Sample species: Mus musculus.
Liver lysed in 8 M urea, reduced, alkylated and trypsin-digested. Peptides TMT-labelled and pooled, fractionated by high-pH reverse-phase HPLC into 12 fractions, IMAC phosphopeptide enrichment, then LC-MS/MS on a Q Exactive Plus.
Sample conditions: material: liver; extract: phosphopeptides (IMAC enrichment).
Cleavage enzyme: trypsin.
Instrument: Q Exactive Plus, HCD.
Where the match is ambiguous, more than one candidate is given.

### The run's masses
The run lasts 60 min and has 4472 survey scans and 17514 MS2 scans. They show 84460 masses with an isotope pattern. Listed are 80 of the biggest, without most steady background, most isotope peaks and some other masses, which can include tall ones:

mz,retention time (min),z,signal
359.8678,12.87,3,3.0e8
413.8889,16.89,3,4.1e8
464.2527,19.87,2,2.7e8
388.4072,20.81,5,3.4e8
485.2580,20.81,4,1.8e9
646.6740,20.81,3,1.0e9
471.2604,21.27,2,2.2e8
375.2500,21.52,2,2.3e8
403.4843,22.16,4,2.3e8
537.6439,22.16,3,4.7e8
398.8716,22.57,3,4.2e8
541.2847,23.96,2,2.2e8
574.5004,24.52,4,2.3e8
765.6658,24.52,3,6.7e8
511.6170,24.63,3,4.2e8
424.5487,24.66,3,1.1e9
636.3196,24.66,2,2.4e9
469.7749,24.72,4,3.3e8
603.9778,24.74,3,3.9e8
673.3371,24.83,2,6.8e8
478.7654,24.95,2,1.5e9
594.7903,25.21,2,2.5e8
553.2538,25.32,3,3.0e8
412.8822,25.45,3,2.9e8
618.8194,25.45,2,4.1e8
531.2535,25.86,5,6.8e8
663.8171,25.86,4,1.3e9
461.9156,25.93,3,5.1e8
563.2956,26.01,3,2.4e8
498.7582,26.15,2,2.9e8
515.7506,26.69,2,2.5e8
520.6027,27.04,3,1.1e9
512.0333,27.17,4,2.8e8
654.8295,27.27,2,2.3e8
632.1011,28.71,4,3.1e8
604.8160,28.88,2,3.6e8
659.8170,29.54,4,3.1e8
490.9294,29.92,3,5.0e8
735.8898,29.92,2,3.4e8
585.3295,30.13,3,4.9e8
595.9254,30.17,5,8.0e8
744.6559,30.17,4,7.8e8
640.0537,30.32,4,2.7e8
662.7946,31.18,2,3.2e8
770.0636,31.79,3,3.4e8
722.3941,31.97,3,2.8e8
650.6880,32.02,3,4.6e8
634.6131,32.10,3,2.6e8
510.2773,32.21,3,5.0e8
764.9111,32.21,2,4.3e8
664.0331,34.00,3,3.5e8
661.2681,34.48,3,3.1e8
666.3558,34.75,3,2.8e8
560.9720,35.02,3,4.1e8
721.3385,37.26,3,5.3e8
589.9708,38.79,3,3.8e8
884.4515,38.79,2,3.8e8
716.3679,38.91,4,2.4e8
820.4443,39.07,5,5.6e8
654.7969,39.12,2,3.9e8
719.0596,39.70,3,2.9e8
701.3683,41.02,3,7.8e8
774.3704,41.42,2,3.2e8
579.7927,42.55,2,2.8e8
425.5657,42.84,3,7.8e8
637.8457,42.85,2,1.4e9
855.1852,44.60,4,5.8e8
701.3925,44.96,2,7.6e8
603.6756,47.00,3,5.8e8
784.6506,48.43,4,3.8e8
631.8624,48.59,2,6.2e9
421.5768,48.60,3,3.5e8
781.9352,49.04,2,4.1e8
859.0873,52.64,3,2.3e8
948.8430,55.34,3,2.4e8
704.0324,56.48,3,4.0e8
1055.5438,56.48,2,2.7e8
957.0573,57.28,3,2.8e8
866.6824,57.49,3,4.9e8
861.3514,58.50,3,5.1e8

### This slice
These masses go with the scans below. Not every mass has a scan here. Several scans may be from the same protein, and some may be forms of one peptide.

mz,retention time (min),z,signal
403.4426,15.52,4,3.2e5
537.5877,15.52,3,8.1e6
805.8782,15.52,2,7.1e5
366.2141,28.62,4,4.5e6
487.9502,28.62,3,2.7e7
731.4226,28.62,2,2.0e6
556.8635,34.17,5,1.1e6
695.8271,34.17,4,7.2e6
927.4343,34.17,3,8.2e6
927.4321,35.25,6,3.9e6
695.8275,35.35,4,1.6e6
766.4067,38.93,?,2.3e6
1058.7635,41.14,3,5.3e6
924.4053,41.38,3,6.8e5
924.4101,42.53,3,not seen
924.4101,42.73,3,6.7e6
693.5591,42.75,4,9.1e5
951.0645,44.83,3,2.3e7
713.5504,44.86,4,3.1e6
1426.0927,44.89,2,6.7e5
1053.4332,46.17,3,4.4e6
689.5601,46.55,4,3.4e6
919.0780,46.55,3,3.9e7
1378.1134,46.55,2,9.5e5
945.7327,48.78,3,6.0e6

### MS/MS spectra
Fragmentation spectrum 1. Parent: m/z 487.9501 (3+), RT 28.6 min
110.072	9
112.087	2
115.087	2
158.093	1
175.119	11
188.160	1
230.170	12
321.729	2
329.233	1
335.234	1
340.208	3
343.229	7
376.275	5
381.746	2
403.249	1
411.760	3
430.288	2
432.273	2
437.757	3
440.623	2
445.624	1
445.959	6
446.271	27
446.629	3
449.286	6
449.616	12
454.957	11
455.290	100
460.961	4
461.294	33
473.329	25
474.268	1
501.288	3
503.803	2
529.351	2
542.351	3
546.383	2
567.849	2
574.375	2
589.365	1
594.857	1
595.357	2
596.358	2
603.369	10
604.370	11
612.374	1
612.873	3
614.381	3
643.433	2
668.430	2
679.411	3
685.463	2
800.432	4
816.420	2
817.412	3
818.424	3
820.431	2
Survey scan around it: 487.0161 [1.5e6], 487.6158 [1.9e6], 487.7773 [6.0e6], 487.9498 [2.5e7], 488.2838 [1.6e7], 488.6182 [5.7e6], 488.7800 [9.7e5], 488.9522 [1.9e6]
Peptide matches:
1. (tmt)-LSVRHS(ph)PK(tmt) (0.99)
Ions assigned: 110.072 imm(H) | 112.087 imm(R-NH3) | 230.170 tag ion | 340.208 y4-H3PO4^2+ | 343.229 b4^2+ | 376.275 y1 | 403.249 b5-NH3^2+ | 411.760 b5^2+ | 430.288 b2 | 446.271 b6-H3PO4^2+ | 455.290 p-H3PO4^3+ | 473.329 y2 | 529.351 b3 | 542.351 y3-H3PO4 | 668.430 b4-NH3 | 679.411 y4-H3PO4 | 685.463 b4

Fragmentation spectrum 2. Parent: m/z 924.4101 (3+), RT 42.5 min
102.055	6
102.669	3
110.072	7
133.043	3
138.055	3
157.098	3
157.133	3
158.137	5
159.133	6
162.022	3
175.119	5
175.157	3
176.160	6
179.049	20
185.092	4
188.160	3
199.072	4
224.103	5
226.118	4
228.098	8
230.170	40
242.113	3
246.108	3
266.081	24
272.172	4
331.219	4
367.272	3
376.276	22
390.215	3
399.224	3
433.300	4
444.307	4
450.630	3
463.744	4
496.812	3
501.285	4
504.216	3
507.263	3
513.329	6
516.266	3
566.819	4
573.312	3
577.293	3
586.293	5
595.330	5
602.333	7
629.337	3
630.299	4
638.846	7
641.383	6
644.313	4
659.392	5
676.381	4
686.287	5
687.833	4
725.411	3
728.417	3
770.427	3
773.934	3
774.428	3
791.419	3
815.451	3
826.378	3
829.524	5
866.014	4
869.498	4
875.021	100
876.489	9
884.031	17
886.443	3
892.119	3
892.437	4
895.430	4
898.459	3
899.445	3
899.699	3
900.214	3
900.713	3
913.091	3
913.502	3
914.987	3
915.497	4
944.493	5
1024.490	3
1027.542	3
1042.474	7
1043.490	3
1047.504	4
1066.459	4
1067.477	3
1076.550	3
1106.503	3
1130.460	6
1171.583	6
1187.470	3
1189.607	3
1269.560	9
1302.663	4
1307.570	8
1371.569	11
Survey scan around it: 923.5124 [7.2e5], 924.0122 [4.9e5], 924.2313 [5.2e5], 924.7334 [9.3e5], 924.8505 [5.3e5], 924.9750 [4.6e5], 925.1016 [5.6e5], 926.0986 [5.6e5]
Peptide matches:
1. (tmt)-TLSQS(ph)SESGTLPSGPPGHTM(ox)EVSC(cam) (0.70)
2. (tmt)-TLSQSS(ph)ESGTLPSGPPGHTM(ox)EVSC(cam) (0.20)
3. (tmt)-TLS(ph)QSSESGTLPSGPPGHTM(ox)EVSC(cam) (0.05)
Localization is not certain.
Ions assigned, assuming the first: 102.055 imm(E) | 110.072 imm(H) | 133.043 imm(C(cam)) | 179.049 y1 | 224.103 PSG-H2O internal | 228.098 SGT-H2O internal | 230.170 tag ion | 242.113 PSG internal | 246.108 SGT internal | 266.081 y2 | 331.219 b1 | 399.224 TLPS internal | 444.307 b2 | 513.329 b3-H2O | 641.383 b4-H2O | 659.392 b4 | 686.287 y13^2+ | 728.417 b5-H3PO4 | 815.451 b6-H3PO4 | 944.493 b7-H3PO4 | 1042.474 b7 | 1066.459 y10-CH4SO | 1130.460 y10 | 1187.470 y11 | 1189.607 b10-H3PO4 | 1269.560 b10-H2O | 1302.663 b11-H3PO4 | 1307.570 y13-CH4SO | 1371.569 y13

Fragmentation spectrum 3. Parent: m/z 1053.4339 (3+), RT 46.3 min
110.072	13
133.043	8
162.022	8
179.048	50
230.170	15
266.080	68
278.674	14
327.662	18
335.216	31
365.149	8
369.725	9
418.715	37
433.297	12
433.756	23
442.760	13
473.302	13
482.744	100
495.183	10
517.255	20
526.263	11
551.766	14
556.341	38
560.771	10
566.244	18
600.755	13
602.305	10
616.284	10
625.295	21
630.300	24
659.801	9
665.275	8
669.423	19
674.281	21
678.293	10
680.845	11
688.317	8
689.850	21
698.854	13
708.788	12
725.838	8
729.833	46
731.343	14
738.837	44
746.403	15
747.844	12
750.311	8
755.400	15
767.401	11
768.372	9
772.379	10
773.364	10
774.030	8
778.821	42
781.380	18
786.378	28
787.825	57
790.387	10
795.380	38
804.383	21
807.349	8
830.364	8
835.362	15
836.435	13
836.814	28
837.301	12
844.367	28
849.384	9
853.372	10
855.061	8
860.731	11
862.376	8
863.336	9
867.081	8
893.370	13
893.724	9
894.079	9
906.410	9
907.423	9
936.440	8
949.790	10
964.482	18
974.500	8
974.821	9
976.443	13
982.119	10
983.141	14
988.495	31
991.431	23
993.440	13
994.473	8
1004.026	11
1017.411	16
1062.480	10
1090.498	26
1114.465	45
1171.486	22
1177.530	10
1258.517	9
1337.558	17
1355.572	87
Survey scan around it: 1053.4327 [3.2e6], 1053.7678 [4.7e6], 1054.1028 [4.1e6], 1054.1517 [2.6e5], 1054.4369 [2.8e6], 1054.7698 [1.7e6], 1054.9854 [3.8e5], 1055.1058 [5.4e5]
Peptide matches:
1. (tmt)-SRT(ph)LS(ph)QS(ph)SESGTLPSGPPGHTMEVSC(cam) (0.35)
2. (tmt)-SRT(ph)LS(ph)QSS(ph)ESGTLPSGPPGHTMEVSC(cam) (0.25)
3. (tmt)-S(ph)RTLS(ph)QS(ph)SESGTLPSGPPGHTMEVSC(cam) (0.20)
4. (tmt)-S(ph)RTLS(ph)QSS(ph)ESGTLPSGPPGHTMEVSC(cam) (0.10)
Localization is not certain.
Ions assigned, assuming the first: 110.072 imm(H) | 133.043 imm(C(cam)) | 179.048 y1 | 230.170 tag ion | 266.080 y2 | 278.674 b3-H3PO4^2+ | 327.662 b3^2+ | 335.216 b4-H3PO4^2+ | 365.149 y3 | 418.715 b5-H3PO4^2+ | 473.302 b2 | 482.744 b6-H3PO4^2+ | 556.341 b3-H3PO4 | 566.244 b7-H3PO4^2+ | 669.423 b4-H3PO4 | 674.281 b9-H3PO4^2+ | 678.293 y13^2+ | 767.401 b4 | 836.814 b12-H2O^2+ | 837.301 b12-NH3^2+ | 853.372 b13-H3PO4^2+ | 863.336 y7 | 964.482 b6-H3PO4 | 1017.411 y9 | 1114.465 y10 | 1171.486 y11 | 1258.517 y12 | 1337.558 y13-H2O | 1355.572 y13

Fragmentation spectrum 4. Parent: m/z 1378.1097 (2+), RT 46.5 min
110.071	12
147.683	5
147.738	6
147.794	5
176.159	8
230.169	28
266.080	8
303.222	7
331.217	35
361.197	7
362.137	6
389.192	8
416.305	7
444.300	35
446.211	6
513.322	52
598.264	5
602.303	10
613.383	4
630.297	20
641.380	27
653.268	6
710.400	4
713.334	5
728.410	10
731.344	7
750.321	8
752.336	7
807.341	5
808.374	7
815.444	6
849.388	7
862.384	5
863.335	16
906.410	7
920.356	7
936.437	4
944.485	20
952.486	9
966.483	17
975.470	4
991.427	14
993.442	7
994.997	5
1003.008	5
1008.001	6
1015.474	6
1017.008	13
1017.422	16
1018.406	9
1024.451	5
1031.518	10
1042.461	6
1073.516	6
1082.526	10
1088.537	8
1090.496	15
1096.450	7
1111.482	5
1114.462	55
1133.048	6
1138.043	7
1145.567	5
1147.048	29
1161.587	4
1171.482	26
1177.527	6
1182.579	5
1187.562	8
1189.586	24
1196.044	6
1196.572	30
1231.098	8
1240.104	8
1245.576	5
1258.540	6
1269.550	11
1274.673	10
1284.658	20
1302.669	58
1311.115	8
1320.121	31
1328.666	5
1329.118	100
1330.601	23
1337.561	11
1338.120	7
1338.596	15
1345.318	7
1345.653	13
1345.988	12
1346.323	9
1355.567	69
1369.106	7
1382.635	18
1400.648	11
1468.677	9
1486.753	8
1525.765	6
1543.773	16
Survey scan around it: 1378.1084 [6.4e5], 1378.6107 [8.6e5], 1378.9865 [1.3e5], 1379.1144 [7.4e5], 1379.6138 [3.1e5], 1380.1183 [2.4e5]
Peptide matches:
1. (tmt)-TLS(ph)QSSESGTLPSGPPGHTMEVSC(cam) (0.95)
Ions assigned: 110.071 imm(H) | 230.169 tag ion | 266.080 y2 | 303.222 a1 | 331.217 b1 | 362.137 TME internal | 389.192 PPGH internal | 416.305 a2 | 444.300 b2 | 513.322 b3-H3PO4 | 641.380 b4-H3PO4 | 653.268 PGHTME internal | 728.410 b5-H3PO4 | 808.374 b5-H2O | 815.444 b6-H3PO4 | 863.335 y7 | 920.356 y8 | 944.485 b7-H3PO4 | 966.483 b18-H3PO4^2+ | 1015.474 b18^2+ | 1017.008 b19-H3PO4^2+ | 1024.451 b7-H2O | 1031.518 b8-H3PO4 | 1042.461 b7 | 1082.526 b20-H3PO4^2+ | 1088.537 b9-H3PO4 | 1096.450 y10-H2O | 1111.482 b8-H2O | 1114.462 y10 | 1147.048 b21-H3PO4^2+ | 1171.482 y11 | 1189.586 b10-H3PO4 | 1196.044 b21^2+ | 1196.572 b22-H3PO4^2+ | 1240.104 b23-H3PO4^2+ | 1245.576 b22^2+ | 1269.550 b10-H2O | 1302.669 b11-H3PO4 | 1329.118 p-H3PO4^2+ | 1337.561 y13-H2O | 1355.567 y13 | 1369.106 p-H2O^2+ | 1382.635 b11-H2O | 1400.648 b11 | 1486.753 b13-H3PO4 | 1543.773 b14-H3PO4

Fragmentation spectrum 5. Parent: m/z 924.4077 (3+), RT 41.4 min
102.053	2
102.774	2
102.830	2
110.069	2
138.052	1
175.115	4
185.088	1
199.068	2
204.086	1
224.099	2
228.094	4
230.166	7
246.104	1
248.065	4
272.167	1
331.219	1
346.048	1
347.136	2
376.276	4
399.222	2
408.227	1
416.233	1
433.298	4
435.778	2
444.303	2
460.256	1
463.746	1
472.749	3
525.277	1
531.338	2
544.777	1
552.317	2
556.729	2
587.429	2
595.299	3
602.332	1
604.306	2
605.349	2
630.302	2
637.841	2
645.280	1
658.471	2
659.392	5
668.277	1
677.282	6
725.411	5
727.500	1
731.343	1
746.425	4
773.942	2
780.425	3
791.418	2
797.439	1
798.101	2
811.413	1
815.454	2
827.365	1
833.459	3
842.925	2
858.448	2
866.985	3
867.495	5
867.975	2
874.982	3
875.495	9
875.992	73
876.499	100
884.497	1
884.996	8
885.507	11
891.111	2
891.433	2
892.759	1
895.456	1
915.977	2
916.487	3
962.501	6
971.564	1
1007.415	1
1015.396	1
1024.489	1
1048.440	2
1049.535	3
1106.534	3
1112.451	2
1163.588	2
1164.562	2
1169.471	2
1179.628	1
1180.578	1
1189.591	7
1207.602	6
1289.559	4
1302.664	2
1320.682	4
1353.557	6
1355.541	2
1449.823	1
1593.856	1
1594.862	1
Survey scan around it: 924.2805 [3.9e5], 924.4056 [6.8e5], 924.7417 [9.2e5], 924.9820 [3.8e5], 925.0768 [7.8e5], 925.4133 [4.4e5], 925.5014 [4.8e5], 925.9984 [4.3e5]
Peptide matches:
1. (tmt)-TLSQSSESGTLPSGPPGHTM(ox)EVS(ph)C(cam) (0.95)
Ions assigned: 331.219 b1 | 346.048 y2 | 347.136 y3-H3PO4 | 444.303 b2 | 531.338 b3 | 556.729 y10-H3PO4^2+ | 659.392 b4 | 677.282 y13-H3PO4^2+ | 746.425 b5 | 815.454 b6-H2O | 833.459 b6 | 962.501 b7 | 1015.396 y9-H3PO4 | 1049.535 b8 | 1112.451 y10-H3PO4 | 1169.471 y11-H3PO4 | 1189.591 b10-H2O | 1207.602 b10 | 1320.682 b11 | 1353.557 y13-H3PO4

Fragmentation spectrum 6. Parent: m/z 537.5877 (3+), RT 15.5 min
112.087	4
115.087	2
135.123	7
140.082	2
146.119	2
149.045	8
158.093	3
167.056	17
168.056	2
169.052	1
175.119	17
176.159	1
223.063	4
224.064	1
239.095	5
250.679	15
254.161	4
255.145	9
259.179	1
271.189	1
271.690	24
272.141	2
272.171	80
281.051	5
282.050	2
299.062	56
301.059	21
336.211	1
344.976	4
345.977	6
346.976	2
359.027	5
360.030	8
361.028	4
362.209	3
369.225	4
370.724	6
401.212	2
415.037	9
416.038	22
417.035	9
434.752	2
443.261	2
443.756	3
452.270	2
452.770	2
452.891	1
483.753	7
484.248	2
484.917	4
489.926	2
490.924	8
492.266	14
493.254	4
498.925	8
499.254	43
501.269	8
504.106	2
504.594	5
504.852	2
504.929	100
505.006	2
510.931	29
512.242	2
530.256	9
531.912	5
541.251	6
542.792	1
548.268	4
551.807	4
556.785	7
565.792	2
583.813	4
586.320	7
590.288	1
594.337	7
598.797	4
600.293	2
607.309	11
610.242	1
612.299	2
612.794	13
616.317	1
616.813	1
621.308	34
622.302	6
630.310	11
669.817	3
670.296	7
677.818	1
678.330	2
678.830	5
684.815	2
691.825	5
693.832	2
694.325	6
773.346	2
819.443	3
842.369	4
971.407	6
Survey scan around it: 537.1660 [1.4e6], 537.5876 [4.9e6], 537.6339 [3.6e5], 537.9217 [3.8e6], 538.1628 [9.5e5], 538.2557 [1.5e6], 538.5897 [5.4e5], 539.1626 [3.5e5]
Peptide matches:
1. (tmt)-RRES(ph)QDEEPR (0.99)
Ions assigned: 112.087 imm(R-NH3) | 158.093 y1-NH3 | 175.119 y1 | 254.161 y2-H2O | 255.145 y2-NH3 | 271.690 b2^2+ | 272.171 y2 | 336.211 b3^2+ | 370.724 b4-H3PO4^2+ | 401.212 y3 | 434.752 b5-H3PO4^2+ | 492.266 b6-H3PO4^2+ | 504.929 p-H3PO4^3+ | 512.242 y4-H2O | 530.256 y4 | 531.912 p-NH3^3+ | 541.251 b6^2+ | 556.785 b7-H3PO4^2+ | 621.308 b8-H3PO4^2+ | 670.296 b8^2+ | 773.346 y6 | 842.369 y7-H3PO4 | 971.407 y8-H3PO4

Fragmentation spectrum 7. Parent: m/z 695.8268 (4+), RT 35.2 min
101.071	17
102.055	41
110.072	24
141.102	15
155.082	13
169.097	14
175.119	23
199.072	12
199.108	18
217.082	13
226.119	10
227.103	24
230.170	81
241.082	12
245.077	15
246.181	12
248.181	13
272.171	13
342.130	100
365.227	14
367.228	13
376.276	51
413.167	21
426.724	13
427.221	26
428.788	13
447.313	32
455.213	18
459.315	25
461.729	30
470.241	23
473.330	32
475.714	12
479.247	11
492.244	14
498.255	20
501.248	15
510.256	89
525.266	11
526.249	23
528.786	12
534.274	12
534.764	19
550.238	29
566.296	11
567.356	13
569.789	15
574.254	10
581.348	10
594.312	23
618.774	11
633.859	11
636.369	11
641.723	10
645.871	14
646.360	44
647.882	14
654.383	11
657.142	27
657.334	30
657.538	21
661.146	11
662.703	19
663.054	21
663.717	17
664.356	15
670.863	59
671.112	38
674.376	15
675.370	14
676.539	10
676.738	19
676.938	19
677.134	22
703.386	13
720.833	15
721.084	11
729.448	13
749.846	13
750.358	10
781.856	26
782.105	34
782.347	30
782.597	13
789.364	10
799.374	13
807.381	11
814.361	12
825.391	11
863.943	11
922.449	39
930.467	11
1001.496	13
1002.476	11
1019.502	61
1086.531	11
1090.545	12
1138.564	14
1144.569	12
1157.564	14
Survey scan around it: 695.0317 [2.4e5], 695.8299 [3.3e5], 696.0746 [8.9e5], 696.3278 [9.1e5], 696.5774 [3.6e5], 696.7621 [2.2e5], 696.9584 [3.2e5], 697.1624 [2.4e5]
Peptide matches:
1. (tmt)-HSLSS(ph)ESQAPEDIAPPGSSPHANR (0.75)
2. (tmt)-HSLS(ph)SESQAPEDIAPPGSSPHANR (0.10)
3. (tmt)-HS(ph)LSSESQAPEDIAPPGSSPHANR (0.10)
Localization is not certain.
Ions assigned, assuming the first: 101.071 imm(Q) | 102.055 imm(E) | 110.072 imm(H) | 175.119 y1 | 230.170 tag ion | 342.130 PED internal | 367.228 b1 | 413.167 APED internal | 426.724 b6-H3PO4^2+ | 455.213 PEDI internal | 461.729 y9^2+ | 470.241 b7-H3PO4^2+ | 475.714 b6^2+ | 479.247 y4-H2O | 501.248 y10-H2O^2+ | 510.256 y10^2+ | 526.249 PEDIA internal | 534.274 b8-H3PO4^2+ | 569.789 b9-H3PO4^2+ | 574.254 b8-H2O^2+ | 594.312 y5 | 618.774 b9^2+ | 636.369 b4-H2O | 654.383 b4 | 750.358 y7-H2O | 807.381 y8-H2O | 825.391 y8 | 922.449 y9 | 1001.496 y10-H2O | 1002.476 y10-NH3 | 1019.502 y10 | 1090.545 y11 | 1138.564 b9-H3PO4

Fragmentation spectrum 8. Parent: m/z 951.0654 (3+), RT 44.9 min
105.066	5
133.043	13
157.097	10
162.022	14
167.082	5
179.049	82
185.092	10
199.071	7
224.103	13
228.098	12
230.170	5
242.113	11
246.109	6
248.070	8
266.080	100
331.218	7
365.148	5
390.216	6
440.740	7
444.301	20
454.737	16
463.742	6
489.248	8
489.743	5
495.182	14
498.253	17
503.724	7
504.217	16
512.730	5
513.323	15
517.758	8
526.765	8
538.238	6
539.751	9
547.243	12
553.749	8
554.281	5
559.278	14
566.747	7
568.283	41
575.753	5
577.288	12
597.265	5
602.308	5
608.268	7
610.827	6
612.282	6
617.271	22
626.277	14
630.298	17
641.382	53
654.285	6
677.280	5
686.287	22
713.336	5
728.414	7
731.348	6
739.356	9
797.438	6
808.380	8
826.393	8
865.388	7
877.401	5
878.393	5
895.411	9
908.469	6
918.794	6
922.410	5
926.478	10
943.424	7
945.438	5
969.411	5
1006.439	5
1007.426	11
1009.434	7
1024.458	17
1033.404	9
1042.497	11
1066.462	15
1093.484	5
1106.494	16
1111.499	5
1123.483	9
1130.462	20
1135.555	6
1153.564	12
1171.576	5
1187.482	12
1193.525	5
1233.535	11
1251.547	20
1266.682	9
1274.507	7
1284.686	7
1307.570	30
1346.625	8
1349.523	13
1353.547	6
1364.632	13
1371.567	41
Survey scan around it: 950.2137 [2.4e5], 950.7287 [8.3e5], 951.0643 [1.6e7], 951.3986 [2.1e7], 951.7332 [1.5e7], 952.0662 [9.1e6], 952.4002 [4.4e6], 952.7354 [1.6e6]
Relative to scan 5, the neutral mass is about 79.97 Da heavier. The peaks in common include scan 5's b1 and b2. Moved by the same mass: that scan's b4 to 739.356, b5 to 826.393.
Peptide matches:
1. (tmt)-TLS(ph)QSS(ph)ESGTLPSGPPGHTM(ox)EVSC(cam) (0.95)
Ions assigned: 133.043 imm(C(cam)) | 157.097 PS-CO internal | 167.082 PS-H2O internal | 179.049 y1 | 185.092 PS internal | 224.103 PSG-H2O internal | 228.098 SGT-H2O internal | 230.170 tag ion | 242.113 PSG internal | 246.109 SGT internal | 248.070 y2-H2O | 266.080 y2 | 331.218 b1 | 365.148 y3 | 444.301 b2 | 513.323 b3-H3PO4 | 641.382 b4-H3PO4 | 654.285 y13-CH4SO^2+ | 677.280 y13-H2O^2+ | 686.287 y13^2+ | 728.414 b5-H3PO4 | 739.356 b4 | 808.380 b5-H2O | 826.393 b5 | 865.388 y17^2+ | 895.411 b6-H3PO4 | 969.411 y9-CH4SO | 1024.458 b7-H3PO4 | 1033.404 y9 | 1066.462 y10-CH4SO | 1123.483 y11-CH4SO | 1130.462 y10 | 1187.482 y11 | 1274.507 y12 | 1307.570 y13-CH4SO | 1349.523 b10-H2O | 1353.547 y13-H2O | 1371.567 y13

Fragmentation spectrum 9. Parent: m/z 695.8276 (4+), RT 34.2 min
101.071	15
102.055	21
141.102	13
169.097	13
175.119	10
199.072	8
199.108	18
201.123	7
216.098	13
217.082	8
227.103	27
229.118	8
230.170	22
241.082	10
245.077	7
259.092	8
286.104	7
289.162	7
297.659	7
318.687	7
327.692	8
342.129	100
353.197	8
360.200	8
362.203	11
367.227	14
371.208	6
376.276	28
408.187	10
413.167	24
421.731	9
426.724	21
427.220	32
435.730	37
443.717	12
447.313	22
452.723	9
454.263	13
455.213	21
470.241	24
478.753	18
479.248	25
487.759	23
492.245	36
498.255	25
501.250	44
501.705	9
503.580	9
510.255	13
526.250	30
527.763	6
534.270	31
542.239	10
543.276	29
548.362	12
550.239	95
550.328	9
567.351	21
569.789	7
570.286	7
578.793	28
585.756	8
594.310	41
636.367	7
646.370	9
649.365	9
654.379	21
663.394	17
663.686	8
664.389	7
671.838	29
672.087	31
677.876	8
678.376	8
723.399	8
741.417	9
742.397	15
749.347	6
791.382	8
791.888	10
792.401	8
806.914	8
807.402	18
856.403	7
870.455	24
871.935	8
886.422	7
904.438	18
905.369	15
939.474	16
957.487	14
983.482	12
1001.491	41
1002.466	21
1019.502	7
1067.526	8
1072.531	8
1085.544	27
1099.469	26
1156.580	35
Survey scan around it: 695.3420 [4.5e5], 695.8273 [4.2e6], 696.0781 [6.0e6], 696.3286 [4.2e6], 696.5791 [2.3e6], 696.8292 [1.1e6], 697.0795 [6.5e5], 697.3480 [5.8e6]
Peptide matches:
1. (tmt)-HSLSSESQAPEDIAPPGSS(ph)PHANR (0.85)
2. (tmt)-HSLSSESQAPEDIAPPGS(ph)SPHANR (0.15)
Localization is not certain.
Ions assigned, assuming the first: 101.071 imm(Q) | 102.055 imm(E) | 141.102 AP-CO internal | 169.097 AP internal | 175.119 y1 | 199.072 SE-H2O internal | 199.108 PE-CO internal | 201.123 SL internal | 216.098 SQ internal | 217.082 SE internal | 227.103 PE internal | 229.118 DI internal | 230.170 tag ion | 245.077 ED internal | 289.162 y2 | 297.659 y5^2+ | 318.687 b4-H2O^2+ | 327.692 b4^2+ | 342.129 PED internal | 360.200 y3 | 362.203 b5-H2O^2+ | 367.227 b1 | 371.208 b5^2+ | 413.167 APED internal | 426.724 b6-H2O^2+ | 435.730 b6^2+ | 452.723 y9-H3PO4^2+ | 454.263 b2 | 455.213 PEDI internal | 470.241 b7-H2O^2+ | 479.248 b7^2+ | 501.250 y10-H3PO4^2+ | 501.705 y9^2+ | 526.250 PEDIA internal | 534.270 b8-H2O^2+ | 542.239 y15^3+ | 543.276 b8^2+ | 550.239 y10^2+ | 567.351 b3 | 569.789 b9-H2O^2+ | 570.286 b9-NH3^2+ | 578.793 b9^2+ | 585.756 y11^2+ | 594.310 y5 | 636.367 b4-H2O | 654.379 b4 | 723.399 b5-H2O | 741.417 b5 | 749.347 b12^2+ | 870.455 b6 | 904.438 y9-H3PO4 | 905.369 y8 | 939.474 b7-H2O | 957.487 b7 | 1001.491 y10-H3PO4 | 1067.526 b8-H2O | 1072.531 y11-H3PO4 | 1085.544 b8 | 1099.469 y10 | 1156.580 b9

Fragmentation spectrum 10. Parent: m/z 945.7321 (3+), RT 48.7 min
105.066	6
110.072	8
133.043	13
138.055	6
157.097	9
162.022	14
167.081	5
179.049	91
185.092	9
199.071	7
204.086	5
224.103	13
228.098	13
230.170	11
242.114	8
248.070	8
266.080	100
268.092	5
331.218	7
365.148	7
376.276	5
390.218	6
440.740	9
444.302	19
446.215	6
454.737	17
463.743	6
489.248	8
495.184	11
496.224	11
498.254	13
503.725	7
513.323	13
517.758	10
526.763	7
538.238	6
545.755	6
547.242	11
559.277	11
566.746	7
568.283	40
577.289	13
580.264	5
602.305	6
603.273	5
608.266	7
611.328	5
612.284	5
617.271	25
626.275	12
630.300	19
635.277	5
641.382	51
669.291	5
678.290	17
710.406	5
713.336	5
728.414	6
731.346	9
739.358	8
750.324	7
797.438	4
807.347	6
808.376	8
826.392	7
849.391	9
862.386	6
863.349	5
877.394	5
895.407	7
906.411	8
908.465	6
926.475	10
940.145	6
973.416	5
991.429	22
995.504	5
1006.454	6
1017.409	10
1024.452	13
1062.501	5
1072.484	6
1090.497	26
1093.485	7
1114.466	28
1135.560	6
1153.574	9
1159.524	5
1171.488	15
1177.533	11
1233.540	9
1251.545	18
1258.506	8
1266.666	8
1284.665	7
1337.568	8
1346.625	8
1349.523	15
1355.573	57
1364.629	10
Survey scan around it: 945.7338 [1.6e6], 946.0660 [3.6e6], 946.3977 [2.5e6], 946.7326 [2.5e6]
Against scan 4, the neutral mass is about 79.97 Da heavier. Shared peaks include scan 4's b1, b2, y2, y10, y11 and y13.
Peptide matches:
1. (tmt)-TLS(ph)QSS(ph)ESGTLPSGPPGHTMEVSC(cam) (0.90)
2. (tmt)-TLS(ph)QSSES(ph)GTLPSGPPGHTMEVSC(cam) (0.05)
Localization is not certain.
Ions assigned, assuming the first: 110.072 imm(H) | 133.043 imm(C(cam)) | 157.097 PS-CO internal | 167.081 PS-H2O internal | 179.049 y1 | 185.092 PS internal | 224.103 PSG-H2O internal | 230.170 tag ion | 242.114 PSG internal | 248.070 y2-H2O | 266.080 y2 | 331.218 b1 | 365.148 y3 | 444.302 b2 | 513.323 b3-H3PO4 | 641.382 b4-H3PO4 | 669.291 y13-H2O^2+ | 678.290 y13^2+ | 728.414 b5-H3PO4 | 739.358 b4 | 808.376 b5-H2O | 826.392 b5 | 895.407 b6-H3PO4 | 1017.409 y9 | 1024.452 b7-H3PO4 | 1114.466 y10 | 1171.488 y11 | 1337.568 y13-H2O | 1349.523 b10-H2O | 1355.573 y13

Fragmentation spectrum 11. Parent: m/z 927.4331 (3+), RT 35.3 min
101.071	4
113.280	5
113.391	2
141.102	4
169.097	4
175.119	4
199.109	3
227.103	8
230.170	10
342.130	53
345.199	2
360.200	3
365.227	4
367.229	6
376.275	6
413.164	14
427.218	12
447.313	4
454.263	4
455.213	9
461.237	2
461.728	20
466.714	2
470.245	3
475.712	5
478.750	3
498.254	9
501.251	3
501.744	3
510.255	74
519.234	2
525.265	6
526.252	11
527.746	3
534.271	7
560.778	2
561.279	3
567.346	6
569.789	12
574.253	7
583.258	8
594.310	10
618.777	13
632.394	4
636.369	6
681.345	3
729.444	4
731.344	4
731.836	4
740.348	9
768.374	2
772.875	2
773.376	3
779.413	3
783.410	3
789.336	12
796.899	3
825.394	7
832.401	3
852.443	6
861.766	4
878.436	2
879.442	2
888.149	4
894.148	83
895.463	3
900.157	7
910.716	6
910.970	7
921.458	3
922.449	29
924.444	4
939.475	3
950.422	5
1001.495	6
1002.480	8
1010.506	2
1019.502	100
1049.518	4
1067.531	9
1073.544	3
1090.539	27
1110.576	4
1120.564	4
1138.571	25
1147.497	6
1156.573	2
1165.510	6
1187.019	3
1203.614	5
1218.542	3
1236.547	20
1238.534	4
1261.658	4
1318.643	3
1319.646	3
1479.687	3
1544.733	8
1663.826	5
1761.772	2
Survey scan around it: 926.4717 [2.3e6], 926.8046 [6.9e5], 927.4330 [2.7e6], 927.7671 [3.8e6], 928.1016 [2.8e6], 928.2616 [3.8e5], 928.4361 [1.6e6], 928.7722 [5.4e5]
The same neutral mass as scan 9, at another charge. A modification may sit on another residue here, which would move the fragments between the two sites. Recurring here: that scan's b1, b2, b3, y1, y3 and y5.
Peptide matches:
1. (tmt)-HSLS(ph)SESQAPEDIAPPGSSPHANR (0.80)
2. (tmt)-HSLSS(ph)ESQAPEDIAPPGSSPHANR (0.15)
Localization is not certain.
Ions assigned, assuming the first: 101.071 imm(Q) | 141.102 AP-CO internal | 169.097 AP internal | 175.119 y1 | 199.109 PE-CO internal | 227.103 PE internal | 230.170 tag ion | 342.130 PED internal | 360.200 y3 | 367.229 b1 | 413.164 APED internal | 454.263 b2 | 455.213 PEDI internal | 461.728 y9^2+ | 466.714 b6-H2O^2+ | 470.245 b7-H3PO4^2+ | 475.712 b6^2+ | 501.251 y10-H2O^2+ | 501.744 y10-NH3^2+ | 510.255 y10^2+ | 519.234 b7^2+ | 526.252 PEDIA internal | 534.271 b8-H3PO4^2+ | 567.346 b3 | 569.789 b9-H3PO4^2+ | 574.253 b8-H2O^2+ | 583.258 b8^2+ | 594.310 y5 | 618.777 b9^2+ | 636.369 b4-H3PO4 | 681.345 y6 | 740.348 b12-H3PO4^2+ | 768.374 y7 | 772.875 y15^2+ | 773.376 y15^2+ M+1 | 789.336 b12^2+ | 796.899 b13-H3PO4^2+ | 825.394 y8 | 832.401 b14-H3PO4^2+ | 852.443 b6-H3PO4 | 922.449 y9 | 939.475 b7-H3PO4 | 950.422 b6 | 1001.495 y10-H2O | 1002.480 y10-NH3 | 1019.502 y10 | 1067.531 b8-H3PO4 | 1090.539 y11 | 1138.571 b9-H3PO4 | 1147.497 b8-H2O | 1165.510 b8 | 1203.614 y12 | 1218.542 b9-H2O | 1236.547 b9 | 1318.643 y13 | 1319.646 y13 M+1 | 1479.687 b12-H3PO4 | 1544.733 y15 | 1663.826 b14-H3PO4 | 1761.772 b14

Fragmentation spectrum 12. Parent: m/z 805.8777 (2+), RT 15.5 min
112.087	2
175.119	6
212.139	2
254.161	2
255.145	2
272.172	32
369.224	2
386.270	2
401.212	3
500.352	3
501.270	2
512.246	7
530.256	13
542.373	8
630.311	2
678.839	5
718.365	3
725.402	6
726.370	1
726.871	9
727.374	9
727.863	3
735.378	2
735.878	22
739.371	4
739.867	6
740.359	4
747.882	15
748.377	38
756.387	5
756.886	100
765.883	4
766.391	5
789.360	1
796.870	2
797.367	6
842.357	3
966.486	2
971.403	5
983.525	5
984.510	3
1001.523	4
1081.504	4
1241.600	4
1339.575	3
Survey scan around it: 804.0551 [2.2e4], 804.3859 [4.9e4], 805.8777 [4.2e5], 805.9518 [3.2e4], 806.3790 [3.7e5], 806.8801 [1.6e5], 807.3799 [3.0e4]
The same neutral mass as scan 6, in a different charge state and at about the same time. The peaks in common include scan 6's y1, y2, y3 and y4.
Peptide matches:
1. (tmt)-RRES(ph)QDEEPR (0.99)
Ions assigned: 112.087 imm(R-NH3) | 175.119 y1 | 254.161 y2-H2O | 255.145 y2-NH3 | 272.172 y2 | 386.270 b1 | 401.212 y3 | 512.246 y4-H2O | 530.256 y4 | 542.373 b2 | 756.886 p-H3PO4^2+ | 796.870 p-H2O^2+ | 797.367 p-NH3^2+ | 842.357 y7-H3PO4 | 966.486 b5 | 971.403 y8-H3PO4 | 983.525 b6-H3PO4 | 1081.504 b6 | 1241.600 b8-H3PO4 | 1339.575 b8

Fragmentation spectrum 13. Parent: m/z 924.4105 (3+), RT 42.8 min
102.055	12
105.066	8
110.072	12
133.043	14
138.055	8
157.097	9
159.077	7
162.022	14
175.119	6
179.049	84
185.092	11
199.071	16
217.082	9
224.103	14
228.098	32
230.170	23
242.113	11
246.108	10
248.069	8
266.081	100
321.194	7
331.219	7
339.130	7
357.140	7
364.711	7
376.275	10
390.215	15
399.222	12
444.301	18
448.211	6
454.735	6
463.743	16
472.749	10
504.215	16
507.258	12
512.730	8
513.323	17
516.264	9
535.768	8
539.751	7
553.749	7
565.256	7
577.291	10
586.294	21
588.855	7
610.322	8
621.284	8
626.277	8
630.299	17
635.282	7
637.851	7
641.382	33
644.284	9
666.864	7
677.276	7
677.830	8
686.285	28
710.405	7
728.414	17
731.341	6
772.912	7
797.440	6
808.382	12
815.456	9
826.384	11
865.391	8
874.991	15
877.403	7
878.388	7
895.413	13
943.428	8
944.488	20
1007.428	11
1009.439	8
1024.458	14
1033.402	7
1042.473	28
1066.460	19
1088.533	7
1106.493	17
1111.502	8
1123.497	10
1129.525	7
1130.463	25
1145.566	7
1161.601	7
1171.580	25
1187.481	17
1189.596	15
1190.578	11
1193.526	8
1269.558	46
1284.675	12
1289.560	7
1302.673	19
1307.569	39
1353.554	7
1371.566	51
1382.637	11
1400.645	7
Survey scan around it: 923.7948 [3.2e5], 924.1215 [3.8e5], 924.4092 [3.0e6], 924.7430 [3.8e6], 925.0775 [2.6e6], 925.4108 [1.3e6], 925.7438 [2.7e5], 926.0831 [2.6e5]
Against scan 8, the neutral mass is about 79.96 Da lighter. Recurring here: scan 8's y1, y2, y9, y10, y11, y13, y13^2+ and y17^2+.
Peptide matches:
1. (tmt)-TLS(ph)QSSESGTLPSGPPGHTM(ox)EVSC(cam) (0.98)
Ions assigned: 102.055 imm(E) | 110.072 imm(H) | 133.043 imm(C(cam)) | 157.097 PS-CO internal | 159.077 GT internal | 179.049 y1 | 185.092 PS internal | 199.071 SE-H2O internal | 217.082 SE internal | 224.103 PSG-H2O internal | 228.098 SGT-H2O internal | 230.170 tag ion | 242.113 PSG internal | 246.108 SGT internal | 248.069 y2-H2O | 266.081 y2 | 331.219 b1 | 399.222 TLPS internal | 444.301 b2 | 513.323 b3-H3PO4 | 641.382 b4-H3PO4 | 677.276 y13-H2O^2+ | 686.285 y13^2+ | 728.414 b5-H3PO4 | 808.382 b5-H2O | 815.456 b6-H3PO4 | 826.384 b5 | 865.391 y17^2+ | 895.413 b6-H2O | 944.488 b7-H3PO4 | 1024.458 b7-H2O | 1033.402 y9 | 1042.473 b7 | 1066.460 y10-CH4SO | 1088.533 b9-H3PO4 | 1111.502 b8-H2O | 1130.463 y10 | 1187.481 y11 | 1189.596 b10-H3PO4 | 1269.558 b10-H2O | 1302.673 b11-H3PO4 | 1307.569 y13-CH4SO | 1353.554 y13-H2O | 1371.566 y13 | 1382.637 b11-H2O | 1400.645 b11

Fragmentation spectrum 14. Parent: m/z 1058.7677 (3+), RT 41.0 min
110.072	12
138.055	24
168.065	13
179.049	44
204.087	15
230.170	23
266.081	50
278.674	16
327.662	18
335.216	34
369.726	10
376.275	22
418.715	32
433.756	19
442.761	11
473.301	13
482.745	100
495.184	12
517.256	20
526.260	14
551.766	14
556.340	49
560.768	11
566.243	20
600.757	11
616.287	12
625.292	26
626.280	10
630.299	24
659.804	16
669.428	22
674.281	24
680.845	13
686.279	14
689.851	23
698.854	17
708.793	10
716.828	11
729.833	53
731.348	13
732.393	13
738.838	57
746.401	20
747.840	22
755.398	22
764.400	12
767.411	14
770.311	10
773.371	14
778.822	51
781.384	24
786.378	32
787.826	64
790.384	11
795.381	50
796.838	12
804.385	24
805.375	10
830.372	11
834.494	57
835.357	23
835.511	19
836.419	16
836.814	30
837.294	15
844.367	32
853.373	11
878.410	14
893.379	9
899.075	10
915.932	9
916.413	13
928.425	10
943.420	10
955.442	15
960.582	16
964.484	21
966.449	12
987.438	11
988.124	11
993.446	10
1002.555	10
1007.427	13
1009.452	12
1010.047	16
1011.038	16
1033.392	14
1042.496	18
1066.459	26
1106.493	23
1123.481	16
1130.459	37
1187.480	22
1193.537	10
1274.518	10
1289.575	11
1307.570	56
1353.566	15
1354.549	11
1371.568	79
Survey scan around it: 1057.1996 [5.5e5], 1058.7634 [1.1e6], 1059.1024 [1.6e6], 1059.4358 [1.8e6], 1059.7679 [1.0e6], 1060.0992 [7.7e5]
Peptide matches:
1. (tmt)-SRT(ph)LS(ph)QSS(ph)ESGTLPSGPP(ox)GHTMEVSC(cam) (0.25)
2. (tmt)-SRT(ph)LS(ph)QS(ph)SESGTLPSGPPGHTM(ox)EVSC(cam) (0.20)
3. (tmt)-SRT(ph)LS(ph)QSS(ph)ESGTLPSGPPGHTM(ox)EVSC(cam) (0.15)
4. (tmt)-S(ph)RTLS(ph)QS(ph)SESGTLPSGPPGHTM(ox)EVSC(cam) (0.15)
Localization is not certain.
Ions assigned, assuming the first: 110.072 imm(H) | 179.049 y1 | 230.170 tag ion | 266.081 y2 | 278.674 b3-H3PO4^2+ | 327.662 b3^2+ | 335.216 b4-H3PO4^2+ | 418.715 b5-H3PO4^2+ | 473.301 b2 | 482.745 b6-H3PO4^2+ | 526.260 b7-H3PO4^2+ | 556.340 b3-H3PO4 | 566.243 b7-H2O^2+ | 669.428 b4-H3PO4 | 674.281 b9-H3PO4^2+ | 686.279 y13^2+ | 767.411 b4 | 796.838 b12-H3PO4^2+ | 836.419 b5-H3PO4 | 836.814 b12-H2O^2+ | 837.294 b12-NH3^2+ | 853.373 b13-H3PO4^2+ | 964.484 b6-H3PO4 | 1033.392 y9 | 1130.459 y10 | 1187.480 y11 | 1274.518 y12 | 1353.566 y13-H2O | 1371.568 y13

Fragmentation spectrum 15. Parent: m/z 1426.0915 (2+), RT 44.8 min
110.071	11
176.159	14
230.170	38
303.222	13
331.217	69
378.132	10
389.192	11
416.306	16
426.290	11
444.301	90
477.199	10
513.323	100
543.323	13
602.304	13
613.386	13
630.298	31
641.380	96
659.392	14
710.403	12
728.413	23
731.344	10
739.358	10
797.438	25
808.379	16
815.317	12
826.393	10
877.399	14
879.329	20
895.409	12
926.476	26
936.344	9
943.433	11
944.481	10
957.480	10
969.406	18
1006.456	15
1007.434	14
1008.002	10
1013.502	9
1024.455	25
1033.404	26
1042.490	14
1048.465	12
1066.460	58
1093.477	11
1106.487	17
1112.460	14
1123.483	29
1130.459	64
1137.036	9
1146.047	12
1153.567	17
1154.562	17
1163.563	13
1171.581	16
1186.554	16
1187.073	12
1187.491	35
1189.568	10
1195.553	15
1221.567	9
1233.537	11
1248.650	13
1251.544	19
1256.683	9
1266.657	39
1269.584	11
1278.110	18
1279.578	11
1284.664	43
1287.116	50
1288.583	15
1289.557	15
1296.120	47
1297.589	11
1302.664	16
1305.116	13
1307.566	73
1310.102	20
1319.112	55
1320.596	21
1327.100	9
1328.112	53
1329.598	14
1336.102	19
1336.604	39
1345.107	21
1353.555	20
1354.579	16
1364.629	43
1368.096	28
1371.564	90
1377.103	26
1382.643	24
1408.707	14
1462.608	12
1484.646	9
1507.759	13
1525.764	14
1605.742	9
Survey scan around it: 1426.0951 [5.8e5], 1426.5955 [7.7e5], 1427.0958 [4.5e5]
Same neutral mass as scan 8, in a different charge state and at about the same time. A modification may sit on another residue here, which would move the fragments between the two sites. The peaks in common include scan 8's b1, b2, b4, b5, y9, y10 and y13.
Peptide matches:
1. (tmt)-TLS(ph)QSSES(ph)GTLPSGPPGHTM(ox)EVSC(cam) (0.65)
2. (tmt)-TLS(ph)QSSESGT(ph)LPSGPPGHTM(ox)EVSC(cam) (0.20)
3. (tmt)-TLS(ph)QSS(ph)ESGTLPSGPPGHTM(ox)EVSC(cam) (0.10)
Localization is not certain.
Ions assigned, assuming the first: 110.071 imm(H) | 230.170 tag ion | 303.222 a1 | 331.217 b1 | 378.132 TM(ox)E internal | 389.192 PPGH internal | 416.306 a2 | 426.290 b2-H2O | 444.301 b2 | 477.199 TM(ox)EV internal | 513.323 b3-H3PO4 | 641.380 b4-H3PO4 | 728.413 b5-H3PO4 | 739.358 b4 | 808.379 b5-H2O | 826.393 b5 | 879.329 y7 | 895.409 b6-H2O | 936.344 y8 | 944.481 b7-H3PO4 | 969.406 y9-CH4SO | 1024.455 b7-H2O | 1033.404 y9 | 1066.460 y10-CH4SO | 1123.483 y11-CH4SO | 1130.459 y10 | 1307.566 y13-CH4SO | 1353.555 y13-H2O | 1371.564 y13 | 1377.103 p-H3PO4^2+ | 1382.643 b11-H3PO4 | 1462.608 b11-H2O | 1484.646 y14

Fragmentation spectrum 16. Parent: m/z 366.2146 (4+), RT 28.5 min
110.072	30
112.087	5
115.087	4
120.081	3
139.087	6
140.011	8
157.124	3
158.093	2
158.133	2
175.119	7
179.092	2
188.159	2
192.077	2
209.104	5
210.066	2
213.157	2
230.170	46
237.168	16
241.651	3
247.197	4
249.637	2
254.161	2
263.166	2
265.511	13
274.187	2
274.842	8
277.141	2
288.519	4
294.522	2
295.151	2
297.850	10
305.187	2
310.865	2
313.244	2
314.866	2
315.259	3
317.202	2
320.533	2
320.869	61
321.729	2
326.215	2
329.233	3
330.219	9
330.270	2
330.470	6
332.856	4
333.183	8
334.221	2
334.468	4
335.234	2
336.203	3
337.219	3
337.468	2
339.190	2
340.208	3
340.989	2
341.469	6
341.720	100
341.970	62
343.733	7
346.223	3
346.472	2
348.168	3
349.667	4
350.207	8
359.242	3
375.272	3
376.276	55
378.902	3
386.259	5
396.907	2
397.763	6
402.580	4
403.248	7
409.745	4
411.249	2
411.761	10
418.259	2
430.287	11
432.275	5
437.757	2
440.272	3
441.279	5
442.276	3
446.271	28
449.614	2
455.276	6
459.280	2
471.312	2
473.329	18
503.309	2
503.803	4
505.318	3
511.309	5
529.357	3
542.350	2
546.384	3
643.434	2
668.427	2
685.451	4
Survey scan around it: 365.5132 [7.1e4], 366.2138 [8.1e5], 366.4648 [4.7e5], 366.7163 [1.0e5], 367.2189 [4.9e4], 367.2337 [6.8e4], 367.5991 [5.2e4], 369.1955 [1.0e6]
Same neutral mass as scan 1, in a different charge state and at about the same time. Recurring here: that scan's b2, b3, b4, b5^2+, y1 and y2.
Peptide matches:
1. (tmt)-LSVRHS(ph)PK(tmt) (0.99)
Ions assigned: 110.072 imm(H) | 112.087 imm(R-NH3) | 230.170 tag ion | 237.168 y2^2+ | 274.842 b5^3+ | 315.259 a1 | 340.208 y4-H3PO4^2+ | 341.720 p-H3PO4^4+ | 341.970 p-H3PO4^4+ M+1 | 376.276 y1 | 403.248 b5-NH3^2+ | 411.761 b5^2+ | 418.259 y5-H3PO4^2+ | 430.287 b2 | 446.271 b6-H3PO4^2+ | 473.329 y2 | 511.309 y7-H3PO4^2+ | 529.357 b3 | 542.350 y3-H3PO4 | 668.427 b4-NH3 | 685.451 b4

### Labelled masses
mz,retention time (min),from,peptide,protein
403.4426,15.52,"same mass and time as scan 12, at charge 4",(tmt)-RRES(ph)QDEEPR,Eps8l2
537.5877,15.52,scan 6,(tmt)-RRES(ph)QDEEPR,Eps8l2
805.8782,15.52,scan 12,(tmt)-RRES(ph)QDEEPR,Eps8l2
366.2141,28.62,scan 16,(tmt)-LSVRHS(ph)PK(tmt),Eps8l2
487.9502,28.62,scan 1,(tmt)-LSVRHS(ph)PK(tmt),Eps8l2
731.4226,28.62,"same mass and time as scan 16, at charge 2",(tmt)-LSVRHS(ph)PK(tmt),Eps8l2
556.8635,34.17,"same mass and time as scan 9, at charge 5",(tmt)-HSLSSESQAPEDIAPPGSS(ph)PHANR (site uncertain),Eps8l2
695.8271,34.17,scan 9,(tmt)-HSLSSESQAPEDIAPPGSS(ph)PHANR (site uncertain),Eps8l2
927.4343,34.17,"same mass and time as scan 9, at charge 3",(tmt)-HSLSSESQAPEDIAPPGSS(ph)PHANR (site uncertain),Eps8l2
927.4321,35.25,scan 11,(tmt)-HSLS(ph)SESQAPEDIAPPGSSPHANR (site uncertain),Eps8l2
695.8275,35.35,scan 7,(tmt)-HSLSS(ph)ESQAPEDIAPPGSSPHANR (site uncertain),Eps8l2
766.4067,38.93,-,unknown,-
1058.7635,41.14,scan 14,(tmt)-SRT(ph)LS(ph)QSS(ph)ESGTLPSGPP(ox)GHTMEVSC(cam) (only a guess),"Ndrg2, if the peptide is right"
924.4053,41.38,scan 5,(tmt)-TLSQSSESGTLPSGPPGHTM(ox)EVS(ph)C(cam),Ndrg2
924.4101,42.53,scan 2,(tmt)-TLSQS(ph)SESGTLPSGPPGHTM(ox)EVSC(cam) (site uncertain),Ndrg2
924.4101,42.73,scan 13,(tmt)-TLS(ph)QSSESGTLPSGPPGHTM(ox)EVSC(cam),Ndrg2
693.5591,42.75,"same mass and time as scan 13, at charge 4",(tmt)-TLS(ph)QSSESGTLPSGPPGHTM(ox)EVSC(cam),Ndrg2
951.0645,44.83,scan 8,(tmt)-TLS(ph)QSS(ph)ESGTLPSGPPGHTM(ox)EVSC(cam),Ndrg2
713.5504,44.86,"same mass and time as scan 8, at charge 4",(tmt)-TLS(ph)QSS(ph)ESGTLPSGPPGHTM(ox)EVSC(cam),Ndrg2
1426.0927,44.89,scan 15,(tmt)-TLS(ph)QSSES(ph)GTLPSGPPGHTM(ox)EVSC(cam) (site uncertain),Ndrg2
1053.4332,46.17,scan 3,(tmt)-SRT(ph)LS(ph)QS(ph)SESGTLPSGPPGHTMEVSC(cam) (site uncertain),Ndrg2
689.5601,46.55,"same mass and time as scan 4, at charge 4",(tmt)-TLS(ph)QSSESGTLPSGPPGHTMEVSC(cam),Ndrg2
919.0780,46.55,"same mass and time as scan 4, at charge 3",(tmt)-TLS(ph)QSSESGTLPSGPPGHTMEVSC(cam),Ndrg2
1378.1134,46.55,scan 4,(tmt)-TLS(ph)QSSESGTLPSGPPGHTMEVSC(cam),Ndrg2
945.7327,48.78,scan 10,(tmt)-TLS(ph)QSS(ph)ESGTLPSGPPGHTMEVSC(cam) (site uncertain),Ndrg2

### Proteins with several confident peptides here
- Scans 1, 6, 7, 9, 11, 12 and 16: 3 peptides of Epidermal growth factor receptor kinase substrate 8-like protein 2 (Eps8l2, Q99K30). These scans cover residues 239-248 and 457-488 of its 729 residues.
- Scans 2, 3, 4, 5, 8, 10, 13 and 15: 2 peptides of Protein NDRG2 (Ndrg2, Q9QYG0). These scans cover residues 346-371 of its 371 residues. Scan 14 may belong here too.